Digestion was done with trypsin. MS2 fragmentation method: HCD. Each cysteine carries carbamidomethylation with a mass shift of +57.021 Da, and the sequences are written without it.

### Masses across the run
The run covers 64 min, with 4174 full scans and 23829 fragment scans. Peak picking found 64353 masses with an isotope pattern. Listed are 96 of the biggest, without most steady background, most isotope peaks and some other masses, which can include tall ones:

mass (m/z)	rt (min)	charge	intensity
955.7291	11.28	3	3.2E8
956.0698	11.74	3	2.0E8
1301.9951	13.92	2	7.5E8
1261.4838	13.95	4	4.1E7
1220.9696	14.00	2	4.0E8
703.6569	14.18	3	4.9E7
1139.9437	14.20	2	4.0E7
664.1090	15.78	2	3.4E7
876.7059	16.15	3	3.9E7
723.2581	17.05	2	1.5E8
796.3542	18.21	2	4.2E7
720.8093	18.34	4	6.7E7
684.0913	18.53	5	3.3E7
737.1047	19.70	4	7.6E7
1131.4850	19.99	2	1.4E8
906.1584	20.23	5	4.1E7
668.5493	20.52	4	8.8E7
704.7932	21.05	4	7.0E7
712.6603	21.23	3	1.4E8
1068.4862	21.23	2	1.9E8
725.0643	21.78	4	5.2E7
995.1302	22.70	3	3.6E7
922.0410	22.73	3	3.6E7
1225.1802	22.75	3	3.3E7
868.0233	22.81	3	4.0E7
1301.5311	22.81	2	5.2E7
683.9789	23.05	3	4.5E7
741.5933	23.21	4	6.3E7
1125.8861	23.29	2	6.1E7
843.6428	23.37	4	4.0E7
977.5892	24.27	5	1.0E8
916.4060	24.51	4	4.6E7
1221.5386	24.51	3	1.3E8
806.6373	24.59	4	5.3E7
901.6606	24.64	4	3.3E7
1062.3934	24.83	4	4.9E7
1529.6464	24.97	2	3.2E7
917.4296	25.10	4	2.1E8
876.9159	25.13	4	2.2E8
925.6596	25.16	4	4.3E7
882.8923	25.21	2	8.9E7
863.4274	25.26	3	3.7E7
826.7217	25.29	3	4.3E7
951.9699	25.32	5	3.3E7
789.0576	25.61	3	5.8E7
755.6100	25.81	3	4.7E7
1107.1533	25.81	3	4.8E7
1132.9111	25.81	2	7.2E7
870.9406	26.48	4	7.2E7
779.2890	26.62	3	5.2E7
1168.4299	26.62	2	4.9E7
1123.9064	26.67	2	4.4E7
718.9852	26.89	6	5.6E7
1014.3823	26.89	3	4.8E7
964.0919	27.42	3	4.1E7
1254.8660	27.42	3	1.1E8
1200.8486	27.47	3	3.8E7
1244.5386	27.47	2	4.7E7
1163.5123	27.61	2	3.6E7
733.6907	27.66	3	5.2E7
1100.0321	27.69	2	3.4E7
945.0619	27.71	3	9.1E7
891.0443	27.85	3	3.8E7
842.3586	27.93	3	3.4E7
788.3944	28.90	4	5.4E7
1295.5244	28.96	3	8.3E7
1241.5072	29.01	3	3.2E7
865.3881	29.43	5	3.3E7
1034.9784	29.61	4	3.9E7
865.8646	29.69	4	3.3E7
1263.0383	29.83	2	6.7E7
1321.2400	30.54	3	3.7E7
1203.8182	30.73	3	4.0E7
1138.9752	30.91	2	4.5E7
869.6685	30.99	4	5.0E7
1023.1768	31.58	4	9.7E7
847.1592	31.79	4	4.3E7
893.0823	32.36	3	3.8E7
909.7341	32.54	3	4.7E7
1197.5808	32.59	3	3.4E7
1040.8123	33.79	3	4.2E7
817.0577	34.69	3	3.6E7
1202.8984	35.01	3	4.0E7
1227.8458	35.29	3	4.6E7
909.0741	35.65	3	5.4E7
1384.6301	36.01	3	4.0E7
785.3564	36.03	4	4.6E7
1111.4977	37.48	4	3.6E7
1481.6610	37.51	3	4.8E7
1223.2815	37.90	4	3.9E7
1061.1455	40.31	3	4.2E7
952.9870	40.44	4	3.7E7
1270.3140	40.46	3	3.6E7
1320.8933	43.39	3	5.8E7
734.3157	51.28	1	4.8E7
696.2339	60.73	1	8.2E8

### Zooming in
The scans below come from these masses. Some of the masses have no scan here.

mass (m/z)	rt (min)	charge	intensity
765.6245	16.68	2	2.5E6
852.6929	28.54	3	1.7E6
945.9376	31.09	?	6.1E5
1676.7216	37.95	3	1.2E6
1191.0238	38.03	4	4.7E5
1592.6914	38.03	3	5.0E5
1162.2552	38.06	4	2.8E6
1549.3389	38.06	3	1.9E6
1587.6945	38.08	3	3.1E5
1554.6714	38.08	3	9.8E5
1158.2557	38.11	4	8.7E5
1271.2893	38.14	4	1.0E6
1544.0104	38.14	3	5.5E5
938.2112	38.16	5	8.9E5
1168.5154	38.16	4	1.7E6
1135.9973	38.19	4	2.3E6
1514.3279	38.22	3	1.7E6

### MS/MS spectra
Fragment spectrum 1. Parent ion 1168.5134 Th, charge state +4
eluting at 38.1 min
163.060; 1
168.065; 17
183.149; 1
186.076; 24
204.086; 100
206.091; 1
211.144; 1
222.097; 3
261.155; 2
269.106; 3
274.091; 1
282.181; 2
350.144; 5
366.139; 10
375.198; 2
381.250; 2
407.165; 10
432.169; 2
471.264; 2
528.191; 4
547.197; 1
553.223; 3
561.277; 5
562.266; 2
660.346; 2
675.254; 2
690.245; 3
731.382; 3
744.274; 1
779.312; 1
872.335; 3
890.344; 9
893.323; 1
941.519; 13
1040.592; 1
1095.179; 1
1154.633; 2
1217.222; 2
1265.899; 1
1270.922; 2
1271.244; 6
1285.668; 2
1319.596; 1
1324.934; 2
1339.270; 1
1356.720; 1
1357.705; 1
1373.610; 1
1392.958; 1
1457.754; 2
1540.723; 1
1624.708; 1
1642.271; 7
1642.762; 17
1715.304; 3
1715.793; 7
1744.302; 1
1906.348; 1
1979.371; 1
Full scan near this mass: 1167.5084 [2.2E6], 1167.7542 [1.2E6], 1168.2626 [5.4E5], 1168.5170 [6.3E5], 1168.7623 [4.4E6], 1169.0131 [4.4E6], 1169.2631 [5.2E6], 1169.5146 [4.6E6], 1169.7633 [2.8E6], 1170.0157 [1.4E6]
Sequence: MHYDQSQPPYYNVTAMNVPIAVWNGGK with an N-glycan of about 1591 Da, composition not settled
P(correct): 0.90
Alternatives: -
Peak assignments: y3 (261.155) | y4 (375.198) | y5 (561.277) | y6 (660.346) | y7 (731.382) | y9 (941.519) | y9^2 (471.264) | y10 (1040.592) | y11 (1154.633) | y12 (1285.668) | y13 (1356.720) | y14 (1457.754) | b2 (269.106) | b3 (432.169) | b4 (547.197) | b5 (675.254) | b7 (890.344) | b6-18 (744.274) | b7-18 (872.335) | HexNAc-2H2O oxonium (168.065) | HexNAc-H2O oxonium (186.076) | HexNAc oxonium (204.086) | HexHexNAc oxonium (366.139) | Hex2HexNAc oxonium (528.191) | Y1^3 (1095.179) | Y0^2 (1540.723) | Y1^2 (1642.271) | Y1+Fuc^2 (1715.304) | int. PI-28 (183.149) | int. PI (211.144) | int. PIA (282.181) | int. VPIA (381.250) | Y1^2 13C (1642.762) | Y1+Fuc^2 13C (1715.793)

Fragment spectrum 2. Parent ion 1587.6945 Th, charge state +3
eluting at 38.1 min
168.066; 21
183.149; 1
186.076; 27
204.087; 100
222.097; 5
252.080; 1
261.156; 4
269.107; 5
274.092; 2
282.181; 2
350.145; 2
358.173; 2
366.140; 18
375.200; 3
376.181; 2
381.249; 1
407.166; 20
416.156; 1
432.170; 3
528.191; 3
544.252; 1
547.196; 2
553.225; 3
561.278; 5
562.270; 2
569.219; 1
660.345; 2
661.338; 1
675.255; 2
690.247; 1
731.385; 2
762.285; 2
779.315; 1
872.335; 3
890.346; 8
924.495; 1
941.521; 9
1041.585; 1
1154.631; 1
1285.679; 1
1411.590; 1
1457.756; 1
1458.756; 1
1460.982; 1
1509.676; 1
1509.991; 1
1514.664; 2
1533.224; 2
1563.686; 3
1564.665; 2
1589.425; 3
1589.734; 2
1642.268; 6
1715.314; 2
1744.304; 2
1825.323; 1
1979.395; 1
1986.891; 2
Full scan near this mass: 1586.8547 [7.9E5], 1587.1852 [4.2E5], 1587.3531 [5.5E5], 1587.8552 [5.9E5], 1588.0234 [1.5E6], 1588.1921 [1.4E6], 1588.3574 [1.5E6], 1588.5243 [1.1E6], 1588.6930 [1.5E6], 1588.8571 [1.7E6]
Sequence: MHYDQSQPPYYNVTAMNVPIAVWNGGK plus an N-glycan near 1679 Da; its composition is open, taking the precursor as the M+2 isotope peak
P(correct): 0.90
Alternatives: -
Peak assignments: y3 (261.156) | y4 (375.200) | y5 (561.278) | y6 (660.345) | y7 (731.385) | y9 (941.521) | y11 (1154.631) | y12 (1285.679) | y14 (1457.756) | b2 (269.107) | b3 (432.170) | b4 (547.196) | b5 (675.255) | b6 (762.285) | b7 (890.346) | y4-17 (358.173) | y5-17 (544.252) | y9-17 (924.495) | b7-18 (872.335) | HexNAc-2H2O oxonium (168.066) | HexNAc-H2O oxonium (186.076) | HexNAc oxonium (204.087) | NeuAc-H2O oxonium (274.092) | HexHexNAc oxonium (366.140) | Hex2HexNAc oxonium (528.191) | Y1^2 (1642.268) | Y5^2 (1986.891) | int. PIA (282.181) | int. VPIA (381.249) | int. HYD (416.156) | y14 13C (1458.756)

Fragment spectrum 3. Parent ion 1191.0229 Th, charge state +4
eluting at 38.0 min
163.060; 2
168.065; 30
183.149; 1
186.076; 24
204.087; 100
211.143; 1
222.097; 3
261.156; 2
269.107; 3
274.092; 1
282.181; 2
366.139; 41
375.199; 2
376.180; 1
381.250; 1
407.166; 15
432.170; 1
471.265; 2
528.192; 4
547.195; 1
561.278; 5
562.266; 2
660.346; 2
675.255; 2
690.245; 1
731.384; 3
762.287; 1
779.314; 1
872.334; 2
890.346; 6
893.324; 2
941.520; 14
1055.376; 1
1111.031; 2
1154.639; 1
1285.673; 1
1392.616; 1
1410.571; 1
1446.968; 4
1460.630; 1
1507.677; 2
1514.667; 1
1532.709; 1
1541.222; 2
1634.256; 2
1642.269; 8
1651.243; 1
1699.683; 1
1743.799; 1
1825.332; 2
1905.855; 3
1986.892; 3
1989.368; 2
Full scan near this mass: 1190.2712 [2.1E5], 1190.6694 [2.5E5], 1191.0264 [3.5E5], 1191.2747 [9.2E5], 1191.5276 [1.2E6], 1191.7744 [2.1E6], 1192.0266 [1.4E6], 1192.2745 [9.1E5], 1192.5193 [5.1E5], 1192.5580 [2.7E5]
Sequence: MHYDQSQPPYYNVTAMNVPIAVWNGGK, glycosylated (about 1679 Da of glycan, composition uncertain), taking the precursor as the M+2 isotope peak
P(correct): 0.90
Alternatives: -
Peak assignments: y3 (261.156) | y4 (375.199) | y5 (561.278) | y6 (660.346) | y7 (731.384) | y9 (941.520) | y9^2 (471.265) | y11 (1154.639) | y12 (1285.673) | b2 (269.107) | b3 (432.170) | b4 (547.195) | b5 (675.255) | b6 (762.287) | b7 (890.346) | b11 (1410.571) | b7-18 (872.334) | HexNAc-2H2O oxonium (168.065) | HexNAc-H2O oxonium (186.076) | HexNAc oxonium (204.087) | NeuAc-H2O oxonium (274.092) | HexHexNAc oxonium (366.139) | Hex2HexNAc oxonium (528.192) | Y1^2 (1642.269) | Y2^2 (1743.799) | Y4^2 (1905.855) | Y5^2 (1986.892) | int. PI-28 (183.149) | int. PI (211.143) | int. PIA (282.181) | int. VPIA (381.250)

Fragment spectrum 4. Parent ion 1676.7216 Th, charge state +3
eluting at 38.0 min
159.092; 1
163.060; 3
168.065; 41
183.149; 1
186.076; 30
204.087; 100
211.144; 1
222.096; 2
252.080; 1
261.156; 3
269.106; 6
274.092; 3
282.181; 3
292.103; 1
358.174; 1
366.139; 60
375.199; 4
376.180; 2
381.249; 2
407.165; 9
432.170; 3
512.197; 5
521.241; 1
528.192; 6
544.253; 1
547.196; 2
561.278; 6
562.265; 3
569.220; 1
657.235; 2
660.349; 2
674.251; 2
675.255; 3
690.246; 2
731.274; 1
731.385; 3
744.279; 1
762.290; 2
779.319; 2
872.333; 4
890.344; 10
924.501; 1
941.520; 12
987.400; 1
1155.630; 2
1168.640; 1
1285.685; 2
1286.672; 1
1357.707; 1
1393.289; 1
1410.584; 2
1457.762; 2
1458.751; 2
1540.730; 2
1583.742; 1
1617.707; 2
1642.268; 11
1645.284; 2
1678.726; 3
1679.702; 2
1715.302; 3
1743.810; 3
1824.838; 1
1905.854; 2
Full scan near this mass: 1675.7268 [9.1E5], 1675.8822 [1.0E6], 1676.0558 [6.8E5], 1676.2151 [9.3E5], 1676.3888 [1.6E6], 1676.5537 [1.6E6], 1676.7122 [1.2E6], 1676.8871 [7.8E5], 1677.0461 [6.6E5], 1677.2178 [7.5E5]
Sequence: MHYDQSQPPYYNVTAMNVPIAVWNGGK, glycosylated (about 1947 Da of glycan, composition uncertain), taking the precursor as the M+1 isotope peak
P(correct): 0.90
Alternatives: -
Peak assignments: y3 (261.156) | y4 (375.199) | y5 (561.278) | y6 (660.349) | y7 (731.385) | y9 (941.520) | y14 (1457.762) | b2 (269.106) | b3 (432.170) | b4 (547.196) | b5 (675.255) | b6 (762.290) | b7 (890.344) | b8 (987.400) | b11 (1410.584) | y4-17 (358.174) | y5-17 (544.253) | y9-17 (924.501) | b6-18 (744.279) | b7-18 (872.333) | HexNAc-2H2O oxonium (168.065) | HexNAc-H2O oxonium (186.076) | HexNAc oxonium (204.087) | HexHexNAc oxonium (366.139) | Hex2HexNAc oxonium (528.192) | Y0^2 (1540.730) | Y1^2 (1642.268) | Y2^2 (1743.810) | Y3^2 (1824.838) | Y4^2 (1905.854) | int. PI-28 (183.149) | int. PI (211.144) | int. PIA (282.181) | int. VPIA (381.249) | int. PPYY (521.241) | W immonium (159.092)

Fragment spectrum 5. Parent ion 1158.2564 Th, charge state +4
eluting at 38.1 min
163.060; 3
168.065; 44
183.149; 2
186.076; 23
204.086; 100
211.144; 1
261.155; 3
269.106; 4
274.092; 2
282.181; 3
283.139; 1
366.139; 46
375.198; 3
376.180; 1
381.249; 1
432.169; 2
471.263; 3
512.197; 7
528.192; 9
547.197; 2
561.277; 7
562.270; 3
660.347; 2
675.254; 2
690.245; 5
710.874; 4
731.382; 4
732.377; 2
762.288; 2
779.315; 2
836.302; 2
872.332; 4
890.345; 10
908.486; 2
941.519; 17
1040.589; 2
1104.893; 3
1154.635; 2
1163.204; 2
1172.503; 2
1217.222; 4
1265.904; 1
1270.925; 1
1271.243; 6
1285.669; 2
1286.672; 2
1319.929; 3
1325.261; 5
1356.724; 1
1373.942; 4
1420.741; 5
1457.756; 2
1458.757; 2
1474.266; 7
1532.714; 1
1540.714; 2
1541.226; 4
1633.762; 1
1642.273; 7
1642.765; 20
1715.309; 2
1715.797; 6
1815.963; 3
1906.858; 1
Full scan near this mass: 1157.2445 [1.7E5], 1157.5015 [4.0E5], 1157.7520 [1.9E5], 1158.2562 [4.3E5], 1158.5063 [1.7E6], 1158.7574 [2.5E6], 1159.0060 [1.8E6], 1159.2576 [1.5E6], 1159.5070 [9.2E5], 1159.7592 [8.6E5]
Sequence: MHYDQSQPPYYNVTAMNVPIAVWNGGK with an N-glycan of about 1550 Da, composition not settled
P(correct): 0.90
Alternatives: -
Peak assignments: y3 (261.155) | y4 (375.198) | y5 (561.277) | y6 (660.347) | y7 (731.382) | y9 (941.519) | y9^2 (471.263) | y10 (1040.589) | y11 (1154.635) | y12 (1285.669) | y14 (1457.756) | b2 (269.106) | b3 (432.169) | b4 (547.197) | b5 (675.254) | b6 (762.288) | b7 (890.345) | b7-18 (872.332) | HexNAc-2H2O oxonium (168.065) | HexNAc-H2O oxonium (186.076) | HexNAc oxonium (204.086) | HexHexNAc oxonium (366.139) | HexHexNAcFuc oxonium (512.197) | Hex2HexNAc oxonium (528.192) | Y0^2 (1540.714) | Y1^2 (1642.273) | int. PI-28 (183.149) | int. PI (211.144) | int. PIA (282.181) | int. VPIA (381.249) | y12 13C (1286.672) | y14 13C (1458.757) | Y0^2 13C (1541.226) | Y1^2 13C (1642.765)

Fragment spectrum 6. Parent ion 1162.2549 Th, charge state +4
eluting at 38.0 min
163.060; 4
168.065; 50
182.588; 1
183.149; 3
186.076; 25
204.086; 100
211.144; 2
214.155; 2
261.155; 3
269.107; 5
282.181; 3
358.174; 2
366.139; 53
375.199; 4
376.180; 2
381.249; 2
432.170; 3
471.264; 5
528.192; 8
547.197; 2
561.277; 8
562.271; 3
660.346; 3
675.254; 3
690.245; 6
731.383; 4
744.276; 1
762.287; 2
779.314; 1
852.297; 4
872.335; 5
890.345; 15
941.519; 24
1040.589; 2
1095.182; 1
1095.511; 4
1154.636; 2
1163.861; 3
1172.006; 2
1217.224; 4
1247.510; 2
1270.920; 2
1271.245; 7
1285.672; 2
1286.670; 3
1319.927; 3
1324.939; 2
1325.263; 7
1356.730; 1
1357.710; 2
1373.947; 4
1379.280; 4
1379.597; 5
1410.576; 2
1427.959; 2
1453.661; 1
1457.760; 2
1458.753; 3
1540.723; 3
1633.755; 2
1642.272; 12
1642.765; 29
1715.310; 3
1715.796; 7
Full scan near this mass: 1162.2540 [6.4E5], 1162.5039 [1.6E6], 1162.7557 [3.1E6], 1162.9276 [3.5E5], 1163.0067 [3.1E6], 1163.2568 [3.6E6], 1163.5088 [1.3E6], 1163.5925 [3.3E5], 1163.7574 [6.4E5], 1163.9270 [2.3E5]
Sequence: MHYDQSQPPYYN(HexNAc3Hex5Fuc1)VTAMNVPIAVWNGGK
P(correct): 0.90
Alternatives: -
Peak assignments: y3 (261.155) | y4 (375.199) | y5 (561.277) | y6 (660.346) | y7 (731.383) | y9 (941.519) | y9^2 (471.264) | y10 (1040.589) | y11 (1154.636) | y12 (1285.672) | y14 (1457.760) | b2 (269.107) | b3 (432.170) | b4 (547.197) | b5 (675.254) | b6 (762.287) | b7 (890.345) | b10 (1247.510) | b11 (1410.576) | y4-17 (358.174) | b6-18 (744.276) | b7-18 (872.335) | HexNAc-2H2O oxonium (168.065) | HexNAc-H2O oxonium (186.076) | HexNAc oxonium (204.086) | HexHexNAc oxonium (366.139) | Hex2HexNAc oxonium (528.192) | Y1^3 (1095.182) | Y0^2 (1540.723) | Y1^2 (1642.272) | int. PI-28 (183.149) | int. PI (211.144) | int. PIA (282.181) | int. VPIA (381.249) | Y1^3 13C (1095.511) | y12 13C (1286.670) | y14 13C (1458.753) | Y1^2 13C (1642.765)

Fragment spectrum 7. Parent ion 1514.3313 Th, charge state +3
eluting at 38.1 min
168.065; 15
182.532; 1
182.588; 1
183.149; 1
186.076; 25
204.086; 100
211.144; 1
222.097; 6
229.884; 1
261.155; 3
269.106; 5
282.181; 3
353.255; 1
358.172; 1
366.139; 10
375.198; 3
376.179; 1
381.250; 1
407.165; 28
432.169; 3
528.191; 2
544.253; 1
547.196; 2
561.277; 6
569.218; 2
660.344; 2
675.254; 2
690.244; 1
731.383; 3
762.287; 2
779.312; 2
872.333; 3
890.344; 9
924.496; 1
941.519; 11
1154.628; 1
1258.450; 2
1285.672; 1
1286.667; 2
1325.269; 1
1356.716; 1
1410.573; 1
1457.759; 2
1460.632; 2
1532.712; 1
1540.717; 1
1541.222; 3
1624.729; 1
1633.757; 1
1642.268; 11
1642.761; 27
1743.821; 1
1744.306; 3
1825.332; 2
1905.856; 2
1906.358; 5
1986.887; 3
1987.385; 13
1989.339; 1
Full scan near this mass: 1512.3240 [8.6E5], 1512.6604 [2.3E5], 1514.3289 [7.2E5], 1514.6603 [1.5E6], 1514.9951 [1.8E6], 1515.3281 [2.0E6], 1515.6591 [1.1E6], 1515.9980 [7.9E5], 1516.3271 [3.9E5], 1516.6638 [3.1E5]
Sequence: MHYDQSQPPYYN(HexNAc4Hex4)VTAMNVPIAVWNGGK
P(correct): 0.90
Alternatives: -
Peak assignments: y3 (261.155) | y4 (375.198) | y5 (561.277) | y6 (660.344) | y7 (731.383) | y9 (941.519) | y11 (1154.628) | y12 (1285.672) | y13 (1356.716) | y14 (1457.759) | b2 (269.106) | b3 (432.169) | b4 (547.196) | b5 (675.254) | b6 (762.287) | b7 (890.344) | b11 (1410.573) | y4-17 (358.172) | y5-17 (544.253) | y9-17 (924.496) | b7-18 (872.333) | HexNAc-2H2O oxonium (168.065) | HexNAc-H2O oxonium (186.076) | HexNAc oxonium (204.086) | HexHexNAc oxonium (366.139) | Hex2HexNAc oxonium (528.191) | Y0^2 (1540.717) | Y1^2 (1642.268) | Y4^2 (1905.856) | Y5^2 (1986.887) | int. PI-28 (183.149) | int. PI (211.144) | int. PIA (282.181) | int. VPIA (381.250) | y12 13C (1286.667) | Y0^2 13C (1541.222) | Y1^2 13C (1642.761) | Y4^2 13C (1906.358) | Y5^2 13C (1987.385)

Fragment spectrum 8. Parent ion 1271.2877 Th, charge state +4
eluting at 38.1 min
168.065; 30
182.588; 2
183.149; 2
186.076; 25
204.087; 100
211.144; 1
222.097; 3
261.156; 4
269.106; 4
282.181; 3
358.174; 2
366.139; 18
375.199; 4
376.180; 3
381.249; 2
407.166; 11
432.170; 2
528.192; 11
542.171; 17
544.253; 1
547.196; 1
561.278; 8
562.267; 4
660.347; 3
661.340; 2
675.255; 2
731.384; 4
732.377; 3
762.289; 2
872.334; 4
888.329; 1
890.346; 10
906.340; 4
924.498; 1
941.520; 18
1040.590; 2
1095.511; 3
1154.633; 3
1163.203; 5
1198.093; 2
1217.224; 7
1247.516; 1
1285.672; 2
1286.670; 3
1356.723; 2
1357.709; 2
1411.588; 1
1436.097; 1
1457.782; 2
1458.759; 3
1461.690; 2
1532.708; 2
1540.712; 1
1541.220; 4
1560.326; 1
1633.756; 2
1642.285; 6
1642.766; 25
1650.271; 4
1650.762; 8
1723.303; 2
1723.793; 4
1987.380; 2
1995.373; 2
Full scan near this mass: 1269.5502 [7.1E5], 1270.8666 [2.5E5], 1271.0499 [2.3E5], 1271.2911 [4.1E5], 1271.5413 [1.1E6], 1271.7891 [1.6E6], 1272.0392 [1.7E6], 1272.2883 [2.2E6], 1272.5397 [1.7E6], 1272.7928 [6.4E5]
Sequence: unidentified

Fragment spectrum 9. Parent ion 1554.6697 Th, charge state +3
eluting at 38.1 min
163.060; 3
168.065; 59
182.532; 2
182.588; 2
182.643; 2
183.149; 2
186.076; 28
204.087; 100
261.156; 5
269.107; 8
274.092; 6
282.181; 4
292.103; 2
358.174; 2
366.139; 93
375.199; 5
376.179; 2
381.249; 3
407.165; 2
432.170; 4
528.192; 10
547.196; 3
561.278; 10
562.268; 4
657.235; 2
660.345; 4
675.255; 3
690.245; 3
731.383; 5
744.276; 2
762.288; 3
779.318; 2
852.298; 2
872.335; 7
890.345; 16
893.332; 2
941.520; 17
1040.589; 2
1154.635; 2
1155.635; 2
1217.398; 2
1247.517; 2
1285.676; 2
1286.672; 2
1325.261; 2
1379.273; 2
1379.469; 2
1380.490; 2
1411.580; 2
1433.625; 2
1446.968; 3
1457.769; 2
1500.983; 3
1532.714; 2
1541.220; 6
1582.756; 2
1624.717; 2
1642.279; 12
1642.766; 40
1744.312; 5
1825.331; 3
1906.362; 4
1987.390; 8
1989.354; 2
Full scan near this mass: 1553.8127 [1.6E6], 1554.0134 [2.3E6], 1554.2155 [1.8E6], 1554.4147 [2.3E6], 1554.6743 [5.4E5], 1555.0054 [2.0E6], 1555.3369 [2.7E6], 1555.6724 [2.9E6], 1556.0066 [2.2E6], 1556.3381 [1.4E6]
Sequence: unknown

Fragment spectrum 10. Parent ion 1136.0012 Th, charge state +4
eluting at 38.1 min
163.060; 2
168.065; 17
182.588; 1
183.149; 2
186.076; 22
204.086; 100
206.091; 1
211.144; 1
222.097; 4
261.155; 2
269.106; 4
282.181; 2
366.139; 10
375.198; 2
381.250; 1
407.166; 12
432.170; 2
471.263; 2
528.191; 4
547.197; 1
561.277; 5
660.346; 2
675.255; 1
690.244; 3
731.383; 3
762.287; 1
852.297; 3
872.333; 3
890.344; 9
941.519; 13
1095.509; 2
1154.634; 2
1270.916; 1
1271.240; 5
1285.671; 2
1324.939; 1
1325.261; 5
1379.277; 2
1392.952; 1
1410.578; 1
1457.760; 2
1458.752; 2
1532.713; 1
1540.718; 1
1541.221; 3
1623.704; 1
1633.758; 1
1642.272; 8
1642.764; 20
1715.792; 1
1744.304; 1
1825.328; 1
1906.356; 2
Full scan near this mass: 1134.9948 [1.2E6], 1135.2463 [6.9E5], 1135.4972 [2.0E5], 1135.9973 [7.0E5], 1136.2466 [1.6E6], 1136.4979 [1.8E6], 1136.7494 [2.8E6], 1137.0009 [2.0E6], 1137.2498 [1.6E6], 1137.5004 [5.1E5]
Sequence: MHYDQSQPPYYN(HexNAc4Hex4)VTAMNVPIAVWNGGK
P(correct): 0.90
Alternatives: -
Peak assignments: y3 (261.155) | y4 (375.198) | y5 (561.277) | y6 (660.346) | y7 (731.383) | y9 (941.519) | y9^2 (471.263) | y11 (1154.634) | y12 (1285.671) | y14 (1457.760) | b2 (269.106) | b3 (432.170) | b4 (547.197) | b5 (675.255) | b6 (762.287) | b7 (890.344) | b11 (1410.578) | b7-18 (872.333) | HexNAc-2H2O oxonium (168.065) | HexNAc-H2O oxonium (186.076) | HexNAc oxonium (204.086) | HexHexNAc oxonium (366.139) | Hex2HexNAc oxonium (528.191) | Y4^3 (1270.916) | Y0^2 (1540.718) | Y1^2 (1642.272) | int. PI-28 (183.149) | int. PI (211.144) | int. PIA (282.181) | int. VPIA (381.250) | Y4^3 13C (1271.240) | y14 13C (1458.752) | Y0^2 13C (1541.221) | Y1^2 13C (1642.764)

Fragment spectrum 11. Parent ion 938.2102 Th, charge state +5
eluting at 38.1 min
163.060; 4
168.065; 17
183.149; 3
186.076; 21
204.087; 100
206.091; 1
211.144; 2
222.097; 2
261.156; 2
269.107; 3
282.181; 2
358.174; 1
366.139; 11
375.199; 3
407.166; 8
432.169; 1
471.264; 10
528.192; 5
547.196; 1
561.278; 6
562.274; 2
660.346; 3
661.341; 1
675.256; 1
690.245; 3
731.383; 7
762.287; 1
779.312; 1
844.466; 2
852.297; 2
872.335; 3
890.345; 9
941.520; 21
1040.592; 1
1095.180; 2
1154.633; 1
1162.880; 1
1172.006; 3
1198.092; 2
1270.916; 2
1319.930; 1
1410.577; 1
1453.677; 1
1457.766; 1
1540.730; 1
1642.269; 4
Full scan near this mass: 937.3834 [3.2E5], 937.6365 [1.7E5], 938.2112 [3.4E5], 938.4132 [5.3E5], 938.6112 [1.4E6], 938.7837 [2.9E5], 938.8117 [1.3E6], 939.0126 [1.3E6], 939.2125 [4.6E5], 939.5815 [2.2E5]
Sequence: MHYDQSQPPYYNVTAMNVPIAVWNGGK, glycosylated (about 1607 Da of glycan, composition uncertain)
P(correct): 0.90
Alternatives: -
Peak assignments: y3 (261.156) | y4 (375.199) | y5 (561.278) | y6 (660.346) | y7 (731.383) | y8 (844.466) | y9 (941.520) | y9^2 (471.264) | y10 (1040.592) | y11 (1154.633) | y14 (1457.766) | b2 (269.107) | b3 (432.169) | b4 (547.196) | b5 (675.256) | b6 (762.287) | b7 (890.345) | b11 (1410.577) | y4-17 (358.174) | b7-18 (872.335) | HexNAc-2H2O oxonium (168.065) | HexNAc-H2O oxonium (186.076) | HexNAc oxonium (204.087) | HexHexNAc oxonium (366.139) | Hex2HexNAc oxonium (528.192) | Y1^3 (1095.180) | Y2^3 (1162.880) | Y4^3 (1270.916) | Y0^2 (1540.730) | Y1^2 (1642.269) | int. PI-28 (183.149) | int. PI (211.144) | int. PIA (282.181)

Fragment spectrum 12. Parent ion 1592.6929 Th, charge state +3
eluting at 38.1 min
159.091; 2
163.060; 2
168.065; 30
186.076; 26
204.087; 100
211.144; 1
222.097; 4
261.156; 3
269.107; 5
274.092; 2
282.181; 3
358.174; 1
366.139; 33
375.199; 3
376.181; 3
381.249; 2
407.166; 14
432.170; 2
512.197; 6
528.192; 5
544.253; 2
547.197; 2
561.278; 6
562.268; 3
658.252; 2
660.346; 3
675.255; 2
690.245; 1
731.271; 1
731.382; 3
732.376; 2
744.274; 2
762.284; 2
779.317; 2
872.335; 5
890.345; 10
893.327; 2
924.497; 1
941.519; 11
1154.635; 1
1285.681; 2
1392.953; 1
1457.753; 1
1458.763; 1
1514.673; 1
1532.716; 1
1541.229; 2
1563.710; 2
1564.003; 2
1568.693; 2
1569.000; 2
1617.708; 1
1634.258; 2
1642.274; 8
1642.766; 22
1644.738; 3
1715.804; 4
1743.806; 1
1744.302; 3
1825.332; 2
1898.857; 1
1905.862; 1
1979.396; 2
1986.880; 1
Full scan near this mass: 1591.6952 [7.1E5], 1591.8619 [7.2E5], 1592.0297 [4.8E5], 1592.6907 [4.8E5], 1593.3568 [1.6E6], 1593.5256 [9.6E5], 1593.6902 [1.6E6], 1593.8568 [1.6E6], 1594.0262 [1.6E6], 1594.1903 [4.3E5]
Sequence: MHYDQSQPPYYNVTAMNVPIAVWNGGK with an N-glycan of about 1696 Da, composition not settled
P(correct): 0.90
Alternatives: -
Peak assignments: y3 (261.156) | y4 (375.199) | y5 (561.278) | y6 (660.346) | y7 (731.382) | y9 (941.519) | y11 (1154.635) | y12 (1285.681) | y14 (1457.753) | b2 (269.107) | b3 (432.170) | b4 (547.197) | b5 (675.255) | b6 (762.284) | b7 (890.345) | y4-17 (358.174) | y5-17 (544.253) | y9-17 (924.497) | b6-18 (744.274) | b7-18 (872.335) | HexNAc-2H2O oxonium (168.065) | HexNAc-H2O oxonium (186.076) | HexNAc oxonium (204.087) | HexHexNAc oxonium (366.139) | HexHexNAcFuc oxonium (512.197) | Hex2HexNAc oxonium (528.192) | Y1^2 (1642.274) | Y2^2 (1743.806) | Y4^2 (1905.862) | Y5^2 (1986.880) | int. PI (211.144) | int. PIA (282.181) | int. VPIA (381.249) | W immonium (159.091) | y14 13C (1458.763) | Y1^2 13C (1642.766) | Y2^2 13C (1744.302)

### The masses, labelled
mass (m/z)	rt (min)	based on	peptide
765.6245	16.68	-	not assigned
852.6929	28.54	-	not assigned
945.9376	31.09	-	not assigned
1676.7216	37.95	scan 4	MHYDQSQPPYYNVTAMNVPIAVWNGGK carrying about 1947 Da of N-glycan of unsettled composition, taking the precursor as the M+1 isotope peak
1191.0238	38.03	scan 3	MHYDQSQPPYYNVTAMNVPIAVWNGGK with an N-glycan of about 1679 Da, composition not settled, taking the precursor as the M+2 isotope peak
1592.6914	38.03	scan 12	MHYDQSQPPYYNVTAMNVPIAVWNGGK with an N-glycan of about 1696 Da, composition not settled
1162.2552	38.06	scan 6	MHYDQSQPPYYN(HexNAc3Hex5Fuc1)VTAMNVPIAVWNGGK
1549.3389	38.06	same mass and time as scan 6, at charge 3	MHYDQSQPPYYN(HexNAc3Hex5Fuc1)VTAMNVPIAVWNGGK
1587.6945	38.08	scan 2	MHYDQSQPPYYNVTAMNVPIAVWNGGK, glycosylated (about 1679 Da of glycan, composition uncertain), taking the precursor as the M+2 isotope peak
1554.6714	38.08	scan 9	not assigned
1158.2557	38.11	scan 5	MHYDQSQPPYYNVTAMNVPIAVWNGGK plus an N-glycan near 1550 Da; its composition is open
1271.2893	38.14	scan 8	not assigned
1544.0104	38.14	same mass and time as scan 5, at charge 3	MHYDQSQPPYYNVTAMNVPIAVWNGGK with an N-glycan of about 1550 Da, composition not settled
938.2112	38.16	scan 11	MHYDQSQPPYYNVTAMNVPIAVWNGGK with an N-glycan of about 1607 Da, composition not settled
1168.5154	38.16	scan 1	MHYDQSQPPYYNVTAMNVPIAVWNGGK carrying about 1591 Da of N-glycan of unsettled composition
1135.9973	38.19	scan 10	MHYDQSQPPYYN(HexNAc4Hex4)VTAMNVPIAVWNGGK
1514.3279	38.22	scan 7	MHYDQSQPPYYN(HexNAc4Hex4)VTAMNVPIAVWNGGK